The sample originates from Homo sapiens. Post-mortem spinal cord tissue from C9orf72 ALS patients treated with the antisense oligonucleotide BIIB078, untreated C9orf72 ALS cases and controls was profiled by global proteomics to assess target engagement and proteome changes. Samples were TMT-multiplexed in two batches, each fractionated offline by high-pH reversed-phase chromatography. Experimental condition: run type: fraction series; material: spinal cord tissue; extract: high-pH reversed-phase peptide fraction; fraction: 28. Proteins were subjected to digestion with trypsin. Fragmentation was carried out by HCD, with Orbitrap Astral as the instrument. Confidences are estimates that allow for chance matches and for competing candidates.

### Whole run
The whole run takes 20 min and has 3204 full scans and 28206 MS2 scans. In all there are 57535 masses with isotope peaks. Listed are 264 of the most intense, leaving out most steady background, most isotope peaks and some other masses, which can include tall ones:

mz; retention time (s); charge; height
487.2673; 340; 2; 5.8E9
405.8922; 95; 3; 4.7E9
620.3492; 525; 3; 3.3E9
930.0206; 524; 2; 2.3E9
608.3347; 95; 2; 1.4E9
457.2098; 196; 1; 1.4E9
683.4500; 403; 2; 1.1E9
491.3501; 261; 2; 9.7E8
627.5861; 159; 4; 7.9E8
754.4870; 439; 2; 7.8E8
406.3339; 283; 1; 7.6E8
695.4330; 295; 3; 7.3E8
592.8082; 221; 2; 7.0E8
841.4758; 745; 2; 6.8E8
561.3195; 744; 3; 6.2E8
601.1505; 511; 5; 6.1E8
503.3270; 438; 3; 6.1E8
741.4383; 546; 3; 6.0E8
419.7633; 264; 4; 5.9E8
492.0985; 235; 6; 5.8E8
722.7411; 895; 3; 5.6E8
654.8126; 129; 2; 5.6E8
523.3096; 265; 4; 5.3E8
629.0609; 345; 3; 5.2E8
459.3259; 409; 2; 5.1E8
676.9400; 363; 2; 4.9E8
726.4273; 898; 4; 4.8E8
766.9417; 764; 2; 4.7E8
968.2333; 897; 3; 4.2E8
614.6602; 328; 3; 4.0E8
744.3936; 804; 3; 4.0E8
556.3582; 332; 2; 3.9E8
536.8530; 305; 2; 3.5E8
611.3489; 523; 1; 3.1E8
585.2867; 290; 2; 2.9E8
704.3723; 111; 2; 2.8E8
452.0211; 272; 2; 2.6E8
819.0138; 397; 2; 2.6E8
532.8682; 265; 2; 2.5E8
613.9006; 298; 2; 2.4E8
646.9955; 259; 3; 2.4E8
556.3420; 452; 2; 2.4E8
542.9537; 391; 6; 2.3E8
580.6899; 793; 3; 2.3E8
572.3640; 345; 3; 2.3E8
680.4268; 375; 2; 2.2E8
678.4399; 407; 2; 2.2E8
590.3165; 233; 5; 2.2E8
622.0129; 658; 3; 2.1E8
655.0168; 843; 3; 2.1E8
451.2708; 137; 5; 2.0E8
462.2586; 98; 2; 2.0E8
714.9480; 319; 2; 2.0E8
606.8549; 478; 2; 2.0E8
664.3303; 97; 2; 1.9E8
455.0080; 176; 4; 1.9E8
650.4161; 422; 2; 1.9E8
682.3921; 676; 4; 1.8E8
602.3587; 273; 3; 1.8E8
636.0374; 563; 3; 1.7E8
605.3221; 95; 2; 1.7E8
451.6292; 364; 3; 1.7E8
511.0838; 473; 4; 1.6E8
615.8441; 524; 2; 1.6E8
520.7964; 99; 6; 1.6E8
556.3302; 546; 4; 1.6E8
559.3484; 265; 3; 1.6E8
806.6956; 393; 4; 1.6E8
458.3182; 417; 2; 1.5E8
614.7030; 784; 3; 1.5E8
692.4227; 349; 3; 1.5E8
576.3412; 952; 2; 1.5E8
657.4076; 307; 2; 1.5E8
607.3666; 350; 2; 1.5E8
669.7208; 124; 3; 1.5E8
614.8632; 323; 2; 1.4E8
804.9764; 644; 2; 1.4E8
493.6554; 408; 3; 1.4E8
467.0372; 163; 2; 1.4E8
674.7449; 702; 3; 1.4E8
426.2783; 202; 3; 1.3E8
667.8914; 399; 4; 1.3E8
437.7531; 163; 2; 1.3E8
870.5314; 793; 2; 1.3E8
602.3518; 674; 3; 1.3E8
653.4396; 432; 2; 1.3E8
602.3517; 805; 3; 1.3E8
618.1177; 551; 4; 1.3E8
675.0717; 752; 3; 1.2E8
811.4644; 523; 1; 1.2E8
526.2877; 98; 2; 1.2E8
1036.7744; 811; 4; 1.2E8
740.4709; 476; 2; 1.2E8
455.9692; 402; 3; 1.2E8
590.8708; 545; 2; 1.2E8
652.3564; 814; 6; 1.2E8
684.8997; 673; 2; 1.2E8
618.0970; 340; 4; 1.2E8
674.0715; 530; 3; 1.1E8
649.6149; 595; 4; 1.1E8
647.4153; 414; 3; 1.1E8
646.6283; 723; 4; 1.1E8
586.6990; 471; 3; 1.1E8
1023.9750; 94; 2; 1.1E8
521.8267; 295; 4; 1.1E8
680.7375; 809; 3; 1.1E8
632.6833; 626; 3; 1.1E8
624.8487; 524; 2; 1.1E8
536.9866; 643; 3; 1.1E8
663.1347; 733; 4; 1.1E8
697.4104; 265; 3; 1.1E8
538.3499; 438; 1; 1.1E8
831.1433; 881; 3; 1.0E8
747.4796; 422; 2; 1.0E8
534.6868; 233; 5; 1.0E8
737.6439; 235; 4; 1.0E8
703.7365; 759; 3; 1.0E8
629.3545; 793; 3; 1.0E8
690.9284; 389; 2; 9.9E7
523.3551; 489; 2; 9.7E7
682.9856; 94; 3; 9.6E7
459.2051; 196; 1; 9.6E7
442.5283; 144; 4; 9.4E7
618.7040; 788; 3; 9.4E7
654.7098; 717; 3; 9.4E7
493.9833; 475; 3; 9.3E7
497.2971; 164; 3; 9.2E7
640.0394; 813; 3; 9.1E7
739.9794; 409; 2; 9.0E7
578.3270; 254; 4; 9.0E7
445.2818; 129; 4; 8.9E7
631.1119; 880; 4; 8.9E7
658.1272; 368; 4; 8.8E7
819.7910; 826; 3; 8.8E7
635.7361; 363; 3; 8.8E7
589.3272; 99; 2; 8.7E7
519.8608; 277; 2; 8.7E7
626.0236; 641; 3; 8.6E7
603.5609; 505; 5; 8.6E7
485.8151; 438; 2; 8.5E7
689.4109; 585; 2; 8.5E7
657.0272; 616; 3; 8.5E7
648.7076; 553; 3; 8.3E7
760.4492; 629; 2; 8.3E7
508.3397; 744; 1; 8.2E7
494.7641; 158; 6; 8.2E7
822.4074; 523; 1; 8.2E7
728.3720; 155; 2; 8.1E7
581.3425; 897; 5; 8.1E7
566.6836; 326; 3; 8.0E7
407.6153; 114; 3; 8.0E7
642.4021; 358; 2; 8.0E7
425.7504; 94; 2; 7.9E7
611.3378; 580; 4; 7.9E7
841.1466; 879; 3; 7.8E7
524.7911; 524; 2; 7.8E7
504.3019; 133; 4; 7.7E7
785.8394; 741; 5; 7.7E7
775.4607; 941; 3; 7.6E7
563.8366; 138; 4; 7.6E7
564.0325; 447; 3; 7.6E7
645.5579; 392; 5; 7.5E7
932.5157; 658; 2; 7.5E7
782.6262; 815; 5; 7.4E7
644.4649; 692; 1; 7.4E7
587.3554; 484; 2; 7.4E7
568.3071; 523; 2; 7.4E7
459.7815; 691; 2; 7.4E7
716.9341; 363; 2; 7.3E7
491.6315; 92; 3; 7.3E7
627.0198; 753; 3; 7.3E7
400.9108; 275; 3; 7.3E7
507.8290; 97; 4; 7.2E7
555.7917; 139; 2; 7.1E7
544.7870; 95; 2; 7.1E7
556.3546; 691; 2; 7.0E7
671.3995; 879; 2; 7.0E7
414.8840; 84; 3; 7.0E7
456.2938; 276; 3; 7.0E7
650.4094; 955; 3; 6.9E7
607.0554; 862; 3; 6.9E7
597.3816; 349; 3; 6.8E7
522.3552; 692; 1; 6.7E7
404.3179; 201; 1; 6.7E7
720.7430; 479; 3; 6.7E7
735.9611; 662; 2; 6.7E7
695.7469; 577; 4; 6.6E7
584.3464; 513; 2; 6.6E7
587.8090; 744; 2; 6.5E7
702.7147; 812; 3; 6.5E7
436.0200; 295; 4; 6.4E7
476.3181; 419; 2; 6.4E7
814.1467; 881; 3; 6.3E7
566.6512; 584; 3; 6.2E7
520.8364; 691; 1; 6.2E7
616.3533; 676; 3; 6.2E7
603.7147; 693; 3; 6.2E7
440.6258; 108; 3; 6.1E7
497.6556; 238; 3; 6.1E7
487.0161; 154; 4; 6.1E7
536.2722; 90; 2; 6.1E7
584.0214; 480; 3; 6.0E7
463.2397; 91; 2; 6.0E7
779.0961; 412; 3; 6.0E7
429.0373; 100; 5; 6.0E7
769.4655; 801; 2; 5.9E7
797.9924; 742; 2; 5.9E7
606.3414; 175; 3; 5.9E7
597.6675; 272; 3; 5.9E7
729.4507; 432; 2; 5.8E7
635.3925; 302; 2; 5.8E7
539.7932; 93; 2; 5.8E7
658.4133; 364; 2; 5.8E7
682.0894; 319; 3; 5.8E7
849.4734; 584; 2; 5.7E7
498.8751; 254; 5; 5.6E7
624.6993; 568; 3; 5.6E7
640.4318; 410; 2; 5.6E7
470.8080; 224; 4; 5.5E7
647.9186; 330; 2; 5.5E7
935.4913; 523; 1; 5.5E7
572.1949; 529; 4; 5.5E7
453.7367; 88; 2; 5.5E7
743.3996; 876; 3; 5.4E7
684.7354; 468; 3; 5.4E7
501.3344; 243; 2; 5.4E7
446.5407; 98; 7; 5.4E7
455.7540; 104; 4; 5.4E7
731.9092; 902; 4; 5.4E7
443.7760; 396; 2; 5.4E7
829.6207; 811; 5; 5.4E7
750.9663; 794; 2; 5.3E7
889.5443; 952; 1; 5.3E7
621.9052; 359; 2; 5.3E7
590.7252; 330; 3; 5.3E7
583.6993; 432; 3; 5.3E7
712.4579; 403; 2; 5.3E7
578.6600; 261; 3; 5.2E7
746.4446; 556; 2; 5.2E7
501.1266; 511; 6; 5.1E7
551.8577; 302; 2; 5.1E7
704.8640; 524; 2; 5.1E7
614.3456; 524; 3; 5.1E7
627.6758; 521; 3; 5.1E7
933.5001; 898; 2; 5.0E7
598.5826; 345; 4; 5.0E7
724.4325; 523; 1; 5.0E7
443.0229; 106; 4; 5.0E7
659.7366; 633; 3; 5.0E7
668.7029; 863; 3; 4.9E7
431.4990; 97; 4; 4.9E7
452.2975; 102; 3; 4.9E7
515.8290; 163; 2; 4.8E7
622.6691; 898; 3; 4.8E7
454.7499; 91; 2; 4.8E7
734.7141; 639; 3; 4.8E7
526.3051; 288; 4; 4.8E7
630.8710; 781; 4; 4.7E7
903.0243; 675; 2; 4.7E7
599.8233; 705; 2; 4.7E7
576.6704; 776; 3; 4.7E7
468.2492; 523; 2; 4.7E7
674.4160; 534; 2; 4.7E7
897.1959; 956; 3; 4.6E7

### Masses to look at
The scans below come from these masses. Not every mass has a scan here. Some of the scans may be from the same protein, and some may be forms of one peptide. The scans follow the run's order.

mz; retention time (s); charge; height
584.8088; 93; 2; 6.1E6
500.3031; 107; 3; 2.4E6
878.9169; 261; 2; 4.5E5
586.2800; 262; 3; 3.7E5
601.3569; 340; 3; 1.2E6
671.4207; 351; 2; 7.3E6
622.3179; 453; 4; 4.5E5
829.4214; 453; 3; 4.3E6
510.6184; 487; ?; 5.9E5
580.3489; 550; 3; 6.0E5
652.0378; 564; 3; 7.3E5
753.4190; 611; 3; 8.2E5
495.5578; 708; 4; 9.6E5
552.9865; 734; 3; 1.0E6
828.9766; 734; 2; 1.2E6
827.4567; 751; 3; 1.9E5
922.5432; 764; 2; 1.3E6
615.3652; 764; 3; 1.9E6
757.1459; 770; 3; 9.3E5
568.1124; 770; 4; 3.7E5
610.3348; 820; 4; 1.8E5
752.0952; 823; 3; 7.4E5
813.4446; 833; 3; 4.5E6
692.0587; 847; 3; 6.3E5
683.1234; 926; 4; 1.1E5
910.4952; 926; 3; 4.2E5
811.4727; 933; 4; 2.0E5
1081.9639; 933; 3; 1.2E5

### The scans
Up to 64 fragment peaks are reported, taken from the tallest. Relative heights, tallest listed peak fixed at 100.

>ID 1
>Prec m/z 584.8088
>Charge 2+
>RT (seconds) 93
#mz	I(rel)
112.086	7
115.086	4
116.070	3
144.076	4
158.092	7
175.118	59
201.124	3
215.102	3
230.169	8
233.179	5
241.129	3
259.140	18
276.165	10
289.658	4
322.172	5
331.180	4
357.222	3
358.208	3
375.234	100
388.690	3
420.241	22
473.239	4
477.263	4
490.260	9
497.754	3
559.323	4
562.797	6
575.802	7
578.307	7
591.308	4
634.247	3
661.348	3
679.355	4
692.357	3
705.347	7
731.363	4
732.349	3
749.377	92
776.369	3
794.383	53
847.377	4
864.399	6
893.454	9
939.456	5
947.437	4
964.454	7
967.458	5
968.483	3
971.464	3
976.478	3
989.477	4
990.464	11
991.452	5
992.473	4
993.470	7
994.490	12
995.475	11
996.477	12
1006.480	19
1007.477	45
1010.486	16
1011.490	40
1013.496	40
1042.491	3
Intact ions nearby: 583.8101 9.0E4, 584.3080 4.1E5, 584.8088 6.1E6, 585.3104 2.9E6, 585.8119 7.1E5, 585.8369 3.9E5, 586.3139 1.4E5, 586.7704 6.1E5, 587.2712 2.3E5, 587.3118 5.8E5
Sequences that fit:
- [+304.2071]-DGTTDVTR (0.99)
Peak assignments:
175.118: y1
276.165: y2
375.234: y3
490.260: y4
591.308: y5
692.357: y6
749.377: y7
420.241: b1
477.263: b2
578.307: b3
679.355: b4
794.383: b5
893.454: b6
994.490: b7
158.092: y1-NH3
259.140: y2-NH3
357.222: y3-H2O
358.208: y3-NH3
473.239: y4-NH3
731.363: y7-H2O
732.349: y7-NH3
661.348: b4-H2O
776.369: b5-H2O
976.478: b7-H2O
575.802: precursor-H2O++
201.124: internal VT
215.102: internal DV
112.086: R-NH3 immonium

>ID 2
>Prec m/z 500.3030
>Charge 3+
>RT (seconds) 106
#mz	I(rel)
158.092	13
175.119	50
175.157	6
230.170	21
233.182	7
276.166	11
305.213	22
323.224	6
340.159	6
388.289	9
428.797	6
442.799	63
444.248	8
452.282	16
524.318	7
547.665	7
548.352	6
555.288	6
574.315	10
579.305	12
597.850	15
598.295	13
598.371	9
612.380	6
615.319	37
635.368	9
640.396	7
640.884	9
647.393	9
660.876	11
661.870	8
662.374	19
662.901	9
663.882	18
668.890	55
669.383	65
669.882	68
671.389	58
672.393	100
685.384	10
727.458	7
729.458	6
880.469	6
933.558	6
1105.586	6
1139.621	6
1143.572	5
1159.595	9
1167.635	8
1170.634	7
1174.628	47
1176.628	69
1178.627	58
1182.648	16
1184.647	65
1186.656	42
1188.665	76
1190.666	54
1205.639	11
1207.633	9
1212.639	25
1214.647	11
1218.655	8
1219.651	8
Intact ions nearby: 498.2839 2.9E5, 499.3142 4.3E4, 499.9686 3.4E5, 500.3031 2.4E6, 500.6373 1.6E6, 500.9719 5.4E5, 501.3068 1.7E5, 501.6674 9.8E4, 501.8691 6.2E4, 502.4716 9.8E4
Sequences that fit:
- [+304.2071]-FK[+304.2071]PNQTR (0.98)
Peak assignments:
175.119: y1
276.166: y2
615.319: y5
524.318: y6++
452.282: b1
442.799: b2++
548.352: b4++
612.380: b5++
662.901: b6++
158.092: y1-NH3
598.295: y5-NH3

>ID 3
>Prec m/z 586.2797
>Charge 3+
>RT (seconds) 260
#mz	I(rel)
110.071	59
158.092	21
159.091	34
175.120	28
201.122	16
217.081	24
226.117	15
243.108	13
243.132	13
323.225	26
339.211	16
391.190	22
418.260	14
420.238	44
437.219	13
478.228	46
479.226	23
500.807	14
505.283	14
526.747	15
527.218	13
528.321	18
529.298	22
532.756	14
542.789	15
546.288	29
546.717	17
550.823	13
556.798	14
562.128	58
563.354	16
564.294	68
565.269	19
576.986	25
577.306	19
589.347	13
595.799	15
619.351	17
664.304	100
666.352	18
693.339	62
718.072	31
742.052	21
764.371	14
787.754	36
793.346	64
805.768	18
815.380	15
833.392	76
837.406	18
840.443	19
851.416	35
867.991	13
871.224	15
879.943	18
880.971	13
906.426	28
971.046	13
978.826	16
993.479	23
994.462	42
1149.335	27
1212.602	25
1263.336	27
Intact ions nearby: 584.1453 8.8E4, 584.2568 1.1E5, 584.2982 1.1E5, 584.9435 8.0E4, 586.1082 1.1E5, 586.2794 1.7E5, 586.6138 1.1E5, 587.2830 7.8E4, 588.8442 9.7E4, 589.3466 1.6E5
Sequences that fit:
- [+304.2071]-DGSEASLEWSSER (0.99)
Peak assignments:
175.120: y1
391.190: y3
478.228: y4
664.304: y5
793.346: y6
906.426: y7
993.479: y8
532.756: y9++
420.238: b1
564.294: b3
693.339: b4
764.371: b5
851.416: b6
158.092: y1-NH3
546.288: b3-H2O
833.392: b6-H2O
201.122: internal SL
217.081: internal SE
243.132: internal LE
159.091: W immonium

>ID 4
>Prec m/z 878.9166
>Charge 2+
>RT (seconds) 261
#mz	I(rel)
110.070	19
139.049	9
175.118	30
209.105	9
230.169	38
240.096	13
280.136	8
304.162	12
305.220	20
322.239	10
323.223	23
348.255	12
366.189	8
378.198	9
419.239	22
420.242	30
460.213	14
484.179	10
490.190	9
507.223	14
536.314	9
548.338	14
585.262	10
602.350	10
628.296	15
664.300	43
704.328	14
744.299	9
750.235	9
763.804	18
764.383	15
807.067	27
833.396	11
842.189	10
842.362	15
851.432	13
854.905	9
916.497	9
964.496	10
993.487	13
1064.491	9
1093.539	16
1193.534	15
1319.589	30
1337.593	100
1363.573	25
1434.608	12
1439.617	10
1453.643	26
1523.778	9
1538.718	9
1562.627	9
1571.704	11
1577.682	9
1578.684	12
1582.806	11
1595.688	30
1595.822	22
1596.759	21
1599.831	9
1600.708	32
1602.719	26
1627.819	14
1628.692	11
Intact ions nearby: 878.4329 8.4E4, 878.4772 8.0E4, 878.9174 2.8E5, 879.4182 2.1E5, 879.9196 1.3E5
Same neutral mass as scan 3, in a different charge state and at about the same time. Shared peaks include that scan's b1, b5, y1 and y5.
Sequences that fit:
- [+304.2071]-DGSEASLEWSSER (0.99)
Peak assignments:
175.118: y1
304.162: y2
664.300: y5
1064.491: y9
1193.534: y10
1337.593: y12
420.242: b1
764.383: b5
964.496: b7
1093.539: b8
460.213: y4-H2O
1319.589: y12-H2O
833.396: b6-H2O
490.190: internal EWSS

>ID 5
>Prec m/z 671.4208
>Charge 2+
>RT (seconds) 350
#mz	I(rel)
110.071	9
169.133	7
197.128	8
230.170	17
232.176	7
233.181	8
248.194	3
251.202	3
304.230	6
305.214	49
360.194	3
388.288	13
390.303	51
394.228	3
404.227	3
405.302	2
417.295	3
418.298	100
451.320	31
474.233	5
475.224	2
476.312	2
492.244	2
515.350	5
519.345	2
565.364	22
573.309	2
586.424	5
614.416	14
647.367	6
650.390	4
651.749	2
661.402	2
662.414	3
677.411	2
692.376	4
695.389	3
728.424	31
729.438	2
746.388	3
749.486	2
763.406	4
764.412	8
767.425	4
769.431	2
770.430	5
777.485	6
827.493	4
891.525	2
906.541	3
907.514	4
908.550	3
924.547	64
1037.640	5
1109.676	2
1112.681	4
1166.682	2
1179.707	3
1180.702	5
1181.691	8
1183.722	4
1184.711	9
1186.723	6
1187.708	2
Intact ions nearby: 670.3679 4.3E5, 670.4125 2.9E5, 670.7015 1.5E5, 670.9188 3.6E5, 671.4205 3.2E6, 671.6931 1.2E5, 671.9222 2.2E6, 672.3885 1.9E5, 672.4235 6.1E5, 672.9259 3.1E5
Sequences that fit:
- [+304.2071]-IPVYGGK[+304.2071] (0.95)
Peak assignments:
451.320: y1
565.364: y3
728.424: y4
827.493: y5
924.547: y6
418.298: b1
515.350: b2
614.416: b3
777.485: b4
891.525: b6
907.514: y6-NH3
390.303: a1
586.424: a3
749.486: a4
662.414: precursor-H2O++
169.133: internal PV-CO
197.128: internal PV
360.194: internal PVY
474.233: internal PVYGG
305.214: cleaved tag

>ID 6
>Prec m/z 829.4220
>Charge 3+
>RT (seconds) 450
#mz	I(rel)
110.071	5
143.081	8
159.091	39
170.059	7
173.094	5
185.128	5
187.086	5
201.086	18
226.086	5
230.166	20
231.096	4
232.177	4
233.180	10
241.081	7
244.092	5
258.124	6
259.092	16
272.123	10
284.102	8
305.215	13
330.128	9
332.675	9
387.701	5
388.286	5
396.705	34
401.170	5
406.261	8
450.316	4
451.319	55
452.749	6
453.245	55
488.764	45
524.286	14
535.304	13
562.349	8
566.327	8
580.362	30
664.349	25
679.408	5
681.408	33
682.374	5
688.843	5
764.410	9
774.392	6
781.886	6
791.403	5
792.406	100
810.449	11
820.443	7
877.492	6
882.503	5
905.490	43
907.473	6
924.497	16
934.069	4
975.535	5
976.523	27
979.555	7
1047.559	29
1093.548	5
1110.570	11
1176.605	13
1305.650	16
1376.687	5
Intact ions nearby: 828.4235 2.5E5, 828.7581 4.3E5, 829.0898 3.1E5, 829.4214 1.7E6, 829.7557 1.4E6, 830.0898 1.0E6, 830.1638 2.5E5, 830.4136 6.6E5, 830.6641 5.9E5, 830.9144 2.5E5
Sequences that fit:
- [+304.2071]-TEEQIAAEEAWNETEK[+304.2071] (0.99)
Peak assignments:
451.319: y1
580.362: y2
681.408: y3
810.449: y4
924.497: y5
1110.570: y6
406.261: b1
535.304: b2
664.349: b3
792.406: b4
905.490: b5
976.523: b6
1047.559: b7
1176.605: b8
1305.650: b9
1376.687: b10
562.349: y2-H2O
907.473: y5-NH3
1093.548: y6-NH3
774.392: b4-H2O
764.410: a4
877.492: a5
143.081: internal AA
173.094: internal AE-CO
185.128: internal IA
201.086: internal AE
231.096: internal ET
241.081: internal EE-H2O
244.092: internal NE
258.124: internal AW
259.092: internal EE
272.123: internal AAE
330.128: internal AEE
159.091: W immonium
305.215: cleaved tag

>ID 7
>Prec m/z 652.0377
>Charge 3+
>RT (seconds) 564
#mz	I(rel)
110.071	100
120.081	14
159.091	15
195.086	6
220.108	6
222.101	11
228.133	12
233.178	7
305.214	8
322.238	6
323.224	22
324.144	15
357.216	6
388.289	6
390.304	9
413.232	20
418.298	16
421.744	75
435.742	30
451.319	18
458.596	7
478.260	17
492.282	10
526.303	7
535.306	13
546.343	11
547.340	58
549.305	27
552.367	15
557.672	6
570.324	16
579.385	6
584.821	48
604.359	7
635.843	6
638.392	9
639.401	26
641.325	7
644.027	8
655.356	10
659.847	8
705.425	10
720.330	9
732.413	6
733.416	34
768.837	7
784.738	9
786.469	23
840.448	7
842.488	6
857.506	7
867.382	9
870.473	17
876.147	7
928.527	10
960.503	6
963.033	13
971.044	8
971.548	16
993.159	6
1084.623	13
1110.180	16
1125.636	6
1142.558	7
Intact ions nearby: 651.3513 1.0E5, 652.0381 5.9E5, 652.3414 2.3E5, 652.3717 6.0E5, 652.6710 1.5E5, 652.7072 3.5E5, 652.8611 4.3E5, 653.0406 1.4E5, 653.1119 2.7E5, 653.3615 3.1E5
Sequences that fit:
- [+304.2071]-IEWHLNAFSTK[+304.2071] (0.99)
Peak assignments:
451.319: y1
552.367: y2
639.401: y3
786.469: y4
857.506: y5
971.548: y6
1084.623: y7
418.298: b1
547.340: b2
733.416: b3
870.473: b4
435.742: b4++
492.282: b5++
549.305: b6++
584.821: b7++
390.304: a1
705.425: a3
842.488: a4
228.133: internal LN
324.144: internal WH
110.071: H immonium
120.081: F immonium
159.091: W immonium
305.214: cleaved tag

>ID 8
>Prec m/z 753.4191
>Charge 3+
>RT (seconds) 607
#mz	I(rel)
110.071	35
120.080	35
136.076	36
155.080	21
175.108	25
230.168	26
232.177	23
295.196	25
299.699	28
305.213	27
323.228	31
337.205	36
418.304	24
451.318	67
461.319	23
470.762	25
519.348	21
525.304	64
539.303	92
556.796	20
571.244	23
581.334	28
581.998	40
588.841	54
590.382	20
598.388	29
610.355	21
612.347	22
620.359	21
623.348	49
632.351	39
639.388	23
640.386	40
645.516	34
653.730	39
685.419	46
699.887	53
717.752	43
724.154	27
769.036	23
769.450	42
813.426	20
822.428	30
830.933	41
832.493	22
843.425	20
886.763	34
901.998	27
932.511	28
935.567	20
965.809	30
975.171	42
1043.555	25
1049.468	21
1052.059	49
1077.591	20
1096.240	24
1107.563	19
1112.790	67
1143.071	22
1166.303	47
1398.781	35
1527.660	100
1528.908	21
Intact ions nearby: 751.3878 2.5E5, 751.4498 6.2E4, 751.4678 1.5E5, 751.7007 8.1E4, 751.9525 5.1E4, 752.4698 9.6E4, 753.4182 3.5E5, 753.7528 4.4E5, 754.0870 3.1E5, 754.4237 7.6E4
Sequences that fit:
- [+304.2071]-RPDIYQVSYFSFK[+304.2071] (0.99)
Peak assignments:
451.318: y1
598.388: y2
299.699: y2++
685.419: y3
832.493: y4
461.319: b1
337.205: b3++
1077.591: b6
539.303: b6++
588.841: b7++
632.351: b8++
830.933: b11++
769.450: b4-NH3
932.511: b5-NH3
623.348: b8-H2O++
822.428: b11-NH3++
120.080: F immonium
136.076: Y immonium
305.213: cleaved tag

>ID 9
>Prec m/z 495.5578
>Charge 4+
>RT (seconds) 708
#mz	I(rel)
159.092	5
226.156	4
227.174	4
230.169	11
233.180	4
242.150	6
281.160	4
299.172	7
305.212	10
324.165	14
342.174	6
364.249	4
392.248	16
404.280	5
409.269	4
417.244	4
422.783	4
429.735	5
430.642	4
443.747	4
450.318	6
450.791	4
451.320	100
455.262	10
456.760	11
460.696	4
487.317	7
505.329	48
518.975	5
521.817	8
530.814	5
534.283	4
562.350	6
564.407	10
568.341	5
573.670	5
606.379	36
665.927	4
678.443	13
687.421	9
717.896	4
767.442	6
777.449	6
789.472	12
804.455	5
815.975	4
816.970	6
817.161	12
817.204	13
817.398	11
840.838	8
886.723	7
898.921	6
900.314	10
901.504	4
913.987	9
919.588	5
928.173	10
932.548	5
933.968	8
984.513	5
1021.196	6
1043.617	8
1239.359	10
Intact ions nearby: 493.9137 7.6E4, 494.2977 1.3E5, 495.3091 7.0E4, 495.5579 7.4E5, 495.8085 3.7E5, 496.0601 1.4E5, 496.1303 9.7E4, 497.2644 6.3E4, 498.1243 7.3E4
Sequences that fit:
- [+304.2071]-SITPSR[+0.9840]ILQNIK[+304.2071] (0.45)
- [+304.2071]-SITPSRILQ[+0.9840]NIK[+304.2071] (0.05)
Same sequence; the site is what is uncertain.
Peak assignments (first sequence):
451.320: y1
564.407: y2
678.443: y3
919.588: y5
687.421: y9++
392.248: b1
505.329: b2
606.379: b3
530.814: b7++
789.472: y4-NH3
487.317: b2-H2O
1043.617: b7-NH3
521.817: b7-H2O++
364.249: a1
227.174: internal IL
242.150: internal LQ
324.165: internal PSR[+0.9840]-H2O
342.174: internal PSR[+0.9840]
455.262: internal PSR[+0.9840]I
568.341: internal PSR[+0.9840]IL
305.212: cleaved tag

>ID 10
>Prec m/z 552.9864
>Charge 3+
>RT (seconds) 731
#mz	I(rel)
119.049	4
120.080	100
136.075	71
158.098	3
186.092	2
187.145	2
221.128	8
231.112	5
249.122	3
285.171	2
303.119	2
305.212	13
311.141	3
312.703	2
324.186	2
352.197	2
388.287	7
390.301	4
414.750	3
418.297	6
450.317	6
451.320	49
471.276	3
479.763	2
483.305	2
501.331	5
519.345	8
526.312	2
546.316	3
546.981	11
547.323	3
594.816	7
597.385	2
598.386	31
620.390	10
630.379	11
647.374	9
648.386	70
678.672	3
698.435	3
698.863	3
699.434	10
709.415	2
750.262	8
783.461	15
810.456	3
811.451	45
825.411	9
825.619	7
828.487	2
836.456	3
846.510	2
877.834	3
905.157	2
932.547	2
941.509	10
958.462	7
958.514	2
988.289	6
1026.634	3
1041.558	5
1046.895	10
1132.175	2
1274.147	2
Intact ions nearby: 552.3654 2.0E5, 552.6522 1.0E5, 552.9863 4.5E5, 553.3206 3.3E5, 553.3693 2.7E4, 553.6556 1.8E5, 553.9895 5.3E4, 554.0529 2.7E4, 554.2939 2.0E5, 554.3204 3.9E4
Sequences that fit:
- [+304.2071]-LTEYFTFK[+304.2071] (0.99)
Peak assignments:
451.320: y1
598.386: y2
699.434: y3
846.510: y4
418.297: b1
519.345: b2
648.386: b3
811.451: b4
958.514: b5
828.487: y4-H2O
414.750: y4-H2O++
501.331: b2-H2O
630.379: b3-H2O
1041.558: b6-H2O
390.301: a1
620.390: a3
783.461: a4
546.981: precursor-H2O+++
221.128: internal FT-CO
231.112: internal FT-H2O
249.122: internal FT
311.141: internal YF
120.080: F immonium
136.075: Y immonium
305.212: cleaved tag

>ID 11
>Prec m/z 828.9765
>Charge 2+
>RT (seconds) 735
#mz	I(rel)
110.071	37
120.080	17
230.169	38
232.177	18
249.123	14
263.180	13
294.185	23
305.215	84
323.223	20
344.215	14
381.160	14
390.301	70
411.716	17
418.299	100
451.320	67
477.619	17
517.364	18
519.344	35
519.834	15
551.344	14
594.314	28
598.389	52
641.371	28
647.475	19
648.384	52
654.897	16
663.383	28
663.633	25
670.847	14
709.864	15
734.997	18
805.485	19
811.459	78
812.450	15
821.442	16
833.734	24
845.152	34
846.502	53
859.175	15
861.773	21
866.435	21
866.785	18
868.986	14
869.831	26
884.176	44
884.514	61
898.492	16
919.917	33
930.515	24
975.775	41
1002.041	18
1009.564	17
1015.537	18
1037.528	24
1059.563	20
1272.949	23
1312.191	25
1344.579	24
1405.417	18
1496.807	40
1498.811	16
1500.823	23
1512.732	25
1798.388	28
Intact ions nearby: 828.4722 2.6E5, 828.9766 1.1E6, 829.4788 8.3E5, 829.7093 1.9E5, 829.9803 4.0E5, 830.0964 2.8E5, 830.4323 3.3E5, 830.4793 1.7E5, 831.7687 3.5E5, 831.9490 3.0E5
Same neutral mass as scan 10, in a different charge state and at about the same time. Shared peaks include that scan's b1, b2, b3, b4, y1, y2 and y4.
Sequences that fit:
- [+304.2071]-LTEYFTFK[+304.2071] (0.98)
Peak assignments:
451.320: y1
598.389: y2
846.502: y4
1009.564: y5
418.299: b1
519.344: b2
648.384: b3
811.459: b4
1059.563: b6
390.301: a1
120.080: F immonium
305.215: cleaved tag

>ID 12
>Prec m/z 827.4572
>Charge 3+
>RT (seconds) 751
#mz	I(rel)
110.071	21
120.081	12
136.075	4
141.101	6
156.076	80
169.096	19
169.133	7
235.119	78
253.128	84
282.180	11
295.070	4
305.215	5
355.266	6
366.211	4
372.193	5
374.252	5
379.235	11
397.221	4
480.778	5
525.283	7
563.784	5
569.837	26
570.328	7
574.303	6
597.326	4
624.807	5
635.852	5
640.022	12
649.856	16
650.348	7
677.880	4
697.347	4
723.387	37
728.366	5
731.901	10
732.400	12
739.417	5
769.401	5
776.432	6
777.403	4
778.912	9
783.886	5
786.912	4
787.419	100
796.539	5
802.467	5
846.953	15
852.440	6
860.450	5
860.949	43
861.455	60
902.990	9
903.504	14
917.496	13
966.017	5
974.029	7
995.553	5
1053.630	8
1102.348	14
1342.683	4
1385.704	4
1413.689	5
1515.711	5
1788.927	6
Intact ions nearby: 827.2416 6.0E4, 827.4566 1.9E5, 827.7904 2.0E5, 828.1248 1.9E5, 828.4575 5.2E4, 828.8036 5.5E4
Sequences that fit:
- [+304.2071]-K[+304.2071]GSQEC[+57.0215]FQFILPALPH (0.99)
Peak assignments:
156.076: y1
253.128: y2
366.211: y3
1342.683: y11
569.837: b5++
649.856: b6++
723.387: b7++
787.419: b8++
860.949: b9++
917.496: b10++
974.029: b11++
235.119: y2-H2O
778.912: b8-NH3++
852.440: b9-NH3++
141.101: internal PA-CO
169.096: internal PA
282.180: internal LPA
379.235: internal PALP
110.071: H immonium
120.081: F immonium
305.215: cleaved tag
861.455: b9++ 13C

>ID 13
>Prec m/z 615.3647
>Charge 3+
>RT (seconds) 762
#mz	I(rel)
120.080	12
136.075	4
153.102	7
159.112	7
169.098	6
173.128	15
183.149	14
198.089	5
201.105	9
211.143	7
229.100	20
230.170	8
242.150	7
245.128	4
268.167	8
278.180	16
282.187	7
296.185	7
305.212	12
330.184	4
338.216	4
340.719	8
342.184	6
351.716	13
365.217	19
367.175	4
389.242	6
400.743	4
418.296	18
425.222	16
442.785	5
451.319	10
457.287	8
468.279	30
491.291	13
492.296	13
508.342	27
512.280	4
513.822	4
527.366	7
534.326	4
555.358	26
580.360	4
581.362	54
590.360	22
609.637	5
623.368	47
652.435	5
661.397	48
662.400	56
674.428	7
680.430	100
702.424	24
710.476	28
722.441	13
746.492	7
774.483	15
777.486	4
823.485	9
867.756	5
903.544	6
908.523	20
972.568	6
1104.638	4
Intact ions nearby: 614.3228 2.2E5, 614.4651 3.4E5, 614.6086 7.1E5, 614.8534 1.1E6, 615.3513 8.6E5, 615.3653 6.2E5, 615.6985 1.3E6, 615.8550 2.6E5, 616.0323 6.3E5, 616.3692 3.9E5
Sequences that fit:
- [+304.2071]-YIVPMLTVDGK[+304.2071] (0.99)
Peak assignments:
451.319: y1
508.342: y2
623.368: y3
722.441: y4
823.485: y5
468.279: b1
581.362: b2
680.430: b3
777.486: b4
908.523: b5
1104.638: b7-H2O
652.435: a3
342.184: internal PML
136.075: Y immonium
305.212: cleaved tag

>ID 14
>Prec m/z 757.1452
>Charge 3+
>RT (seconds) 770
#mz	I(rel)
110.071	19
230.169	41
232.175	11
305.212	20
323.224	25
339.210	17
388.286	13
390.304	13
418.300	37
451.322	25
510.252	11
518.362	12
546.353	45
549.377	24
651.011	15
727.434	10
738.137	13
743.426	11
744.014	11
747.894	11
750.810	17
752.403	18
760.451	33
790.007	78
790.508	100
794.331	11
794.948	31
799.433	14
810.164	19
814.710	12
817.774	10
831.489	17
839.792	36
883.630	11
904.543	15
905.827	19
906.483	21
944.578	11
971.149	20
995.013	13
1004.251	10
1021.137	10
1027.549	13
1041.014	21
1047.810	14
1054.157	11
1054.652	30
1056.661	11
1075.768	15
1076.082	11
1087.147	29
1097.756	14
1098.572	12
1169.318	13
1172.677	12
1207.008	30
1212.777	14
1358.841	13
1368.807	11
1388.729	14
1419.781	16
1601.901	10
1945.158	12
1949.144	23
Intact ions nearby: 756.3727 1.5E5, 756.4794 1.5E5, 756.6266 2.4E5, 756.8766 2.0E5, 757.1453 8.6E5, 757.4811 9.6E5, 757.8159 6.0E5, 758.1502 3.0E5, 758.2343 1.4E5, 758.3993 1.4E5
Sequences that fit:
- [+304.2071]-LQVDALIDTIK[+304.2071]K[+304.2071] (0.99)
Peak assignments:
451.322: y1
883.630: y2
1097.756: y4
549.377: y4++
1212.777: y5
418.300: b1
546.353: b2
760.451: b4
831.489: b5
944.578: b6
1172.677: b8
743.426: b4-NH3
1368.807: b10-H2O
390.304: a1
518.362: a2
305.212: cleaved tag

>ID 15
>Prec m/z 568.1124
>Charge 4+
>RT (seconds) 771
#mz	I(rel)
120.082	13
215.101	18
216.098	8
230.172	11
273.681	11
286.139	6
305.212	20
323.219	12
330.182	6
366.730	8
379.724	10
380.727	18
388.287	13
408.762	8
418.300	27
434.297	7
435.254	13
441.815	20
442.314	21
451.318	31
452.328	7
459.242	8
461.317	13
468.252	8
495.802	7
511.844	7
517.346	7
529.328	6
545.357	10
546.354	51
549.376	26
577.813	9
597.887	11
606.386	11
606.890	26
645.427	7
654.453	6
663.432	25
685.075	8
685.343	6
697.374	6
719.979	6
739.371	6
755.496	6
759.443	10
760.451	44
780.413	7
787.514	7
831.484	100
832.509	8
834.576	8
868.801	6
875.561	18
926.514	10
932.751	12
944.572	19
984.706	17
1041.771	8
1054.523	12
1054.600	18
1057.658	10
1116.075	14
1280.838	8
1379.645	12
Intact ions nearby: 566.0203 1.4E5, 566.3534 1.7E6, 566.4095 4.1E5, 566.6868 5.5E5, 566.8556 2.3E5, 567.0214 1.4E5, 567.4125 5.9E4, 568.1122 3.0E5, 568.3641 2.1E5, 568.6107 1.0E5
Same neutral mass as scan 14, in a different charge state and at about the same time. Shared peaks include scan 14's b1, b2, b4, b5, b6, y1 and y4++.
Sequences that fit:
- [+304.2071]-LQVDALIDTIK[+304.2071]K[+304.2071] (0.99)
Peak assignments:
451.318: y1
442.314: y2++
549.376: y4++
606.890: y5++
663.432: y6++
719.979: y7++
755.496: y8++
418.300: b1
546.354: b2
645.427: b3
760.451: b4
831.484: b5
944.572: b6
1057.658: b7
434.297: y1-NH3
597.887: y5-H2O++
529.328: b2-NH3
215.101: internal VD
286.139: internal VDA
305.212: cleaved tag

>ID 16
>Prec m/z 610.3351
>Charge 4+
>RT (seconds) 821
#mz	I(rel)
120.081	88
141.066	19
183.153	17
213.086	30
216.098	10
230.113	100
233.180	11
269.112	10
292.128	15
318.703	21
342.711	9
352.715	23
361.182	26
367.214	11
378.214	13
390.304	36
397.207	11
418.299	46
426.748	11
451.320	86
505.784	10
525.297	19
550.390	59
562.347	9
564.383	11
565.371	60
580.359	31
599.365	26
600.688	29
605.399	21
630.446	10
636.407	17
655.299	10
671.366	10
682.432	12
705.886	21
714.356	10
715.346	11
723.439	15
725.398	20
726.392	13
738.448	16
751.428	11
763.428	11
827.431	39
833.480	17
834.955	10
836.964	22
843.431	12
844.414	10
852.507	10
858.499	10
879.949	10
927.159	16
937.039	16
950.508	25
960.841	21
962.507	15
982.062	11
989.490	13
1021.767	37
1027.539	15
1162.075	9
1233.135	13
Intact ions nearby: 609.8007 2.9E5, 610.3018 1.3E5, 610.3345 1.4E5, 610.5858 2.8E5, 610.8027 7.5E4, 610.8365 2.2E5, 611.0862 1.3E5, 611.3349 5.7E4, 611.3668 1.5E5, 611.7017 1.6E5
Sequences that fit:
- [+304.2071]-IFASQASGFSDALTGMVK[+304.2071] (0.90)
Peak assignments:
451.320: y1
550.390: y2
738.448: y4
418.299: b1
565.371: b2
636.407: b3
723.439: b4
833.480: b5-H2O
390.304: a1
216.098: internal ASG
292.128: internal SGF
120.081: F immonium

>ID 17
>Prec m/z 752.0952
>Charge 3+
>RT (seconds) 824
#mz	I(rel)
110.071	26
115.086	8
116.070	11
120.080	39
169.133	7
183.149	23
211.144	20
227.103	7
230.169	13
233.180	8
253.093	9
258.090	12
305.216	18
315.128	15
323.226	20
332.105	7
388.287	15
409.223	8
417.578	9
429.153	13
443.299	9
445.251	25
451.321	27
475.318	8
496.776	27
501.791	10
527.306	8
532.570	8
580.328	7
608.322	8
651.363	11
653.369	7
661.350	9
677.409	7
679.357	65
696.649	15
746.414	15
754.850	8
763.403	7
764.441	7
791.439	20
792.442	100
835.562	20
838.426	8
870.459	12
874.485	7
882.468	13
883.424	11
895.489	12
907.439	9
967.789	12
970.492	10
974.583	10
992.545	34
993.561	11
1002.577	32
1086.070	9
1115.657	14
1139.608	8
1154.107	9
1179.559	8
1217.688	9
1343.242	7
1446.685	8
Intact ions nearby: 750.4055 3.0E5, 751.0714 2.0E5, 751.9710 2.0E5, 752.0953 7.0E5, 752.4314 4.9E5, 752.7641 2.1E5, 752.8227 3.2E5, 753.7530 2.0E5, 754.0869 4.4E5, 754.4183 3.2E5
Sequences that fit:
- [+304.2071]-ESSALPLLFPC[+57.0215]GNLK[+304.2071] (0.99)
Peak assignments:
451.321: y1
895.489: y5
992.545: y6
496.776: y6++
1139.608: y7
608.322: b3
679.357: b4
792.442: b5
1002.577: b7
1115.657: b8
661.350: b4-H2O
580.328: a3
651.363: a4
764.441: a5
974.583: a7
746.414: precursor-NH3+++
183.149: internal LP-CO
211.144: internal LP
258.090: internal PC[+57.0215]
429.153: internal PC[+57.0215]GN
120.080: F immonium
305.216: cleaved tag

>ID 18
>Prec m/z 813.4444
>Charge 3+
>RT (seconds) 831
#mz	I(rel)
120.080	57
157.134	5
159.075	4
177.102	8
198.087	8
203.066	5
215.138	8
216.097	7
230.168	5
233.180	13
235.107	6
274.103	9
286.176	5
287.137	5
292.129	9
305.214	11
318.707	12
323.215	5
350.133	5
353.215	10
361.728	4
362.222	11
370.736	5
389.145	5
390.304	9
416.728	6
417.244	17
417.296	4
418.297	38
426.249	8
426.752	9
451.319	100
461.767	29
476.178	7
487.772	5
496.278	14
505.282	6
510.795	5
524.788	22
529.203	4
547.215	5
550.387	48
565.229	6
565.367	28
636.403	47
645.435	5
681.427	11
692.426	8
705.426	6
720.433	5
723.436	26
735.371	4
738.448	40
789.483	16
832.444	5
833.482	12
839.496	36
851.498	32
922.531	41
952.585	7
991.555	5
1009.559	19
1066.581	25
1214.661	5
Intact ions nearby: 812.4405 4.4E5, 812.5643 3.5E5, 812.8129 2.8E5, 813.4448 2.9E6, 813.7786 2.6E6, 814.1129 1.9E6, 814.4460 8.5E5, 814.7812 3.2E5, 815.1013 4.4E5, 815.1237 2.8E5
The same neutral mass as scan 16, at another charge and at about the same time. Shared peaks include scan 16's b1, b2, b3, b4, y1, y2 and y4.
Sequences that fit:
- [+304.2071]-IFASQASGFSDALTGMVK[+304.2071] (0.99)
Peak assignments:
451.319: y1
550.387: y2
681.427: y3
738.448: y4
839.496: y5
952.585: y6
418.297: b1
565.367: b2
636.403: b3
723.436: b4
851.498: b5
922.531: b6
1009.559: b7
1066.581: b8
705.426: b4-H2O
833.482: b5-H2O
991.555: b7-H2O
390.304: a1
159.075: internal AS
198.087: internal SQ-H2O
203.066: internal SD
215.138: internal LT
216.097: internal SQ
235.107: internal FS
274.103: internal SDA
286.176: internal ALT
287.137: internal ASQ
292.129: internal SGF
350.133: internal FSD
120.080: F immonium
305.214: cleaved tag

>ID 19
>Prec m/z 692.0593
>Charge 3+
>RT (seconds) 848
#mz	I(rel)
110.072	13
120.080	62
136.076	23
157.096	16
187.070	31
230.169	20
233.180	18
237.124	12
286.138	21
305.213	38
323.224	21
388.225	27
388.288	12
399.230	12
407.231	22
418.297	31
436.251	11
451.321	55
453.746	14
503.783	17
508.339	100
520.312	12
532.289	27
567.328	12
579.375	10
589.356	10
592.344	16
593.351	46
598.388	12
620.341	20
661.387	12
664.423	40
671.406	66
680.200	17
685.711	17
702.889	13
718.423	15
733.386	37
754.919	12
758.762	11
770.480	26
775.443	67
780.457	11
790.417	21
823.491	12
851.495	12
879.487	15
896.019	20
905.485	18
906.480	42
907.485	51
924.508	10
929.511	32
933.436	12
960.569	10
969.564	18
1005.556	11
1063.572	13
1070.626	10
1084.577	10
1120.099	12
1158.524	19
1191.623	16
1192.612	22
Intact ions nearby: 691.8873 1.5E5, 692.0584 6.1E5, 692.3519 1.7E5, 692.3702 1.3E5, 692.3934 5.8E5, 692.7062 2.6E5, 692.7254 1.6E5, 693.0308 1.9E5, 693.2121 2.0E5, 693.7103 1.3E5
Sequences that fit:
- [+304.2071]-IWNGMVGELVYGK[+304.2071] (0.99)
Peak assignments:
451.321: y1
508.339: y2
671.406: y3
770.480: y4
418.297: b1
718.423: b3
775.443: b4
906.480: b5
1005.556: b6
1191.623: b8
286.138: internal VGE
136.076: Y immonium
305.213: cleaved tag

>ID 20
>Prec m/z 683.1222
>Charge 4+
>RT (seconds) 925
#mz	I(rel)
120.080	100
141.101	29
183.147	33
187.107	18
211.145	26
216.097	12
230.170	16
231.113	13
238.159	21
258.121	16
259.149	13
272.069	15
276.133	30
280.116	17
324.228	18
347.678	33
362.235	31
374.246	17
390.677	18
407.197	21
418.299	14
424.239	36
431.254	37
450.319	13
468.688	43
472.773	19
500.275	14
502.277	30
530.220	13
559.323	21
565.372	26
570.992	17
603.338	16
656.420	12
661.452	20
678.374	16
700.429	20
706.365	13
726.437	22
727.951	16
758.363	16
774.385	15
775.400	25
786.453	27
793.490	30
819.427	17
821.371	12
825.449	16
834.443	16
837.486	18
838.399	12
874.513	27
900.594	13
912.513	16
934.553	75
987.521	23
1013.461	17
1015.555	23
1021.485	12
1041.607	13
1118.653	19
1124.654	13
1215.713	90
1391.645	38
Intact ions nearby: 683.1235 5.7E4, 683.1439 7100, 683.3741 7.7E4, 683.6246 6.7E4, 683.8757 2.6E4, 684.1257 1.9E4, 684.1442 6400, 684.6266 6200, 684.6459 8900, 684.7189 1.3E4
Sequences that fit:
- [+304.2071]-GSQEC[+57.0215]FQFILPALPHAIDLLR (0.90)
Peak assignments:
700.429: y6
837.486: y7
934.553: y8
1118.653: y10
1215.713: y11
362.235: b1
706.365: b4
1013.461: b6
786.453: y14-NH3++
431.254: b2-H2O
678.374: a4
324.228: internal ILP
120.080: F immonium

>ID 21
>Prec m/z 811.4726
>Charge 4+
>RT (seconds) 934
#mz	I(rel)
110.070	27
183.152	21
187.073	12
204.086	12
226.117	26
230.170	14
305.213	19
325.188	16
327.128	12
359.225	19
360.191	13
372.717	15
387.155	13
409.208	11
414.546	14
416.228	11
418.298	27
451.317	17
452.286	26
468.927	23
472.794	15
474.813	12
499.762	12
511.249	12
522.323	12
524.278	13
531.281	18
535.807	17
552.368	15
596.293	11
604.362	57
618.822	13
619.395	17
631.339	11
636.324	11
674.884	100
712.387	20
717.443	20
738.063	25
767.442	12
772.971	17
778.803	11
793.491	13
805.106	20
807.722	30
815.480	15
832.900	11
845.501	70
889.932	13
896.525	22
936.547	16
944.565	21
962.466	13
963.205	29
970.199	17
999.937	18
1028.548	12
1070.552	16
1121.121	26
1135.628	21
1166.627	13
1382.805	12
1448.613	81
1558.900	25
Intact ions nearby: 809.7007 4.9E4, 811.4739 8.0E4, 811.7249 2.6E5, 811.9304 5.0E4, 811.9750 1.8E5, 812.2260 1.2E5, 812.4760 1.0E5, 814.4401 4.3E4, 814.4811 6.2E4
Sequences that fit:
- [+304.2071]-LGEIQVVDAASLLAPLPQVQAVTISHIR (0.90)
Peak assignments:
896.525: y8
674.884: y12++
1558.900: y14
815.480: y15++
418.298: b1
604.362: b3
717.443: b4
845.501: b5
944.565: b6
325.188: internal PQV
524.278: internal PQVQA
110.070: H immonium
305.213: cleaved tag

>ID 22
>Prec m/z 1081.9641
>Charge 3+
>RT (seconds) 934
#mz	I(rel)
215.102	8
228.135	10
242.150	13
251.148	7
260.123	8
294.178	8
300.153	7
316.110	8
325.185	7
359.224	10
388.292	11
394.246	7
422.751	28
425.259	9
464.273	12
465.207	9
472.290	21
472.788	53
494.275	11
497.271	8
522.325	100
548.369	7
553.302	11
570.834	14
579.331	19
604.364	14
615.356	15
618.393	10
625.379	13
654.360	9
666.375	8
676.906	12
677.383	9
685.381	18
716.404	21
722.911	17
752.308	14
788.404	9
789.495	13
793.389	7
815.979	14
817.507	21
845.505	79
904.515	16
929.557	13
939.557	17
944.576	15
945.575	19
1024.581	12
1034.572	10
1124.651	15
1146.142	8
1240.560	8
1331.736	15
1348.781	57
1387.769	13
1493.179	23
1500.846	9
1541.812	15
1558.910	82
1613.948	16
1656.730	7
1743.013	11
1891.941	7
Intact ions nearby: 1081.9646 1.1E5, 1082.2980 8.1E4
Sequences that fit:
- [+304.2071]-LGEIQVVDAASLLAPLPQVQAVTISHIR via the M+1 peak (0.90)
Peak assignments:
425.259: y3
625.379: y5
1024.581: y9
1348.781: y12
1558.910: y14
1743.013: y16
604.364: b3
845.505: b5
944.576: b6
1387.769: b11
1500.846: b12
1613.948: b13
494.275: y4-H2O
1331.736: y12-NH3
666.375: y12-NH3++
722.911: y13-NH3++
817.507: a5
300.153: internal GEI
325.185: internal PQV
945.575: b6 13C

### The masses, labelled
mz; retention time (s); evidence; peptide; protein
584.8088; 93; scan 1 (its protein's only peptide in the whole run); [+304.2071]-DGTTDVTR; XPNPEP1 (rests on one peptide)
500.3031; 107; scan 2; [+304.2071]-FK[+304.2071]PNQTR; NUDT4 (or a close relative)
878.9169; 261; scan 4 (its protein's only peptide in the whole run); [+304.2071]-DGSEASLEWSSER; LAMC1 (rests on one peptide)
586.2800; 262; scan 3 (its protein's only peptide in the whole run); [+304.2071]-DGSEASLEWSSER; LAMC1 (rests on one peptide)
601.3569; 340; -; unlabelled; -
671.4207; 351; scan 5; [+304.2071]-IPVYGGK[+304.2071]; COL14A1
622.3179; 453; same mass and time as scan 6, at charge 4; [+304.2071]-TEEQIAAEEAWNETEK[+304.2071]; MYO18A
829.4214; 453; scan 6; [+304.2071]-TEEQIAAEEAWNETEK[+304.2071]; MYO18A
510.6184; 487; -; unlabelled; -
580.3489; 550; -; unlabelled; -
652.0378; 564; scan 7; [+304.2071]-IEWHLNAFSTK[+304.2071]; COL14A1
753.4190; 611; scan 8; [+304.2071]-RPDIYQVSYFSFK[+304.2071]; AAK1
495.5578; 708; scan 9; [+304.2071]-SITPSR[+0.9840]ILQNIK[+304.2071] (only a guess); AKR1A1, if the peptide is right
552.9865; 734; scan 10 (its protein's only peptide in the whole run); [+304.2071]-LTEYFTFK[+304.2071]; PPP3CB (or a close relative) (rests on one peptide)
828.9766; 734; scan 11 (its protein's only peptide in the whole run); [+304.2071]-LTEYFTFK[+304.2071]; PPP3CB (or a close relative) (rests on one peptide)
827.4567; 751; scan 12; [+304.2071]-K[+304.2071]GSQEC[+57.0215]FQFILPALPH; GPHN
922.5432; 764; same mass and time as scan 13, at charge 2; [+304.2071]-YIVPMLTVDGK[+304.2071]; AKR1A1
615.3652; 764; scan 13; [+304.2071]-YIVPMLTVDGK[+304.2071]; AKR1A1
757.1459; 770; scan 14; [+304.2071]-LQVDALIDTIK[+304.2071]K[+304.2071]; MYO18A
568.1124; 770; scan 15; [+304.2071]-LQVDALIDTIK[+304.2071]K[+304.2071]; MYO18A
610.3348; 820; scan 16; [+304.2071]-IFASQASGFSDALTGMVK[+304.2071]; COL14A1
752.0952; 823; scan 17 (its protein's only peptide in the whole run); [+304.2071]-ESSALPLLFPC[+57.0215]GNLK[+304.2071]; Mgu (rests on one peptide)
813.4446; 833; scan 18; [+304.2071]-IFASQASGFSDALTGMVK[+304.2071]; COL14A1
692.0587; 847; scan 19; [+304.2071]-IWNGMVGELVYGK[+304.2071]; GRIA2 (or a close relative)
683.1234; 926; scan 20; [+304.2071]-GSQEC[+57.0215]FQFILPALPHAIDLLR; GPHN
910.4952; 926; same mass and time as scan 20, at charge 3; [+304.2071]-GSQEC[+57.0215]FQFILPALPHAIDLLR; GPHN
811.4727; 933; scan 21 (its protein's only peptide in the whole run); [+304.2071]-LGEIQVVDAASLLAPLPQVQAVTISHIR; ENGASE (rests on one peptide)
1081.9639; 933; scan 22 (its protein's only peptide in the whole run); [+304.2071]-LGEIQVVDAASLLAPLPQVQAVTISHIR via the M+1 peak; ENGASE (rests on one peptide)

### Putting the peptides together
- Scans 5, 7, 16 and 18: 3 peptides of Collagen alpha-1(XIV) chain (COL14A1, Q05707). These scans cover residues 208-218, 659-665 and 899-916 of its 1796 residues.
- Scans 6, 14 and 15: 2 peptides of Unconventional myosin-XVIIIa (MYO18A, Q92614). These scans cover residues 336-351 and 1027-1038 of its 2054 residues.
- Scans 12 and 20: 2 peptides of Gephyrin (GPHN, Q9NQX3). These scans cover residues 149-170 of its 736 residues.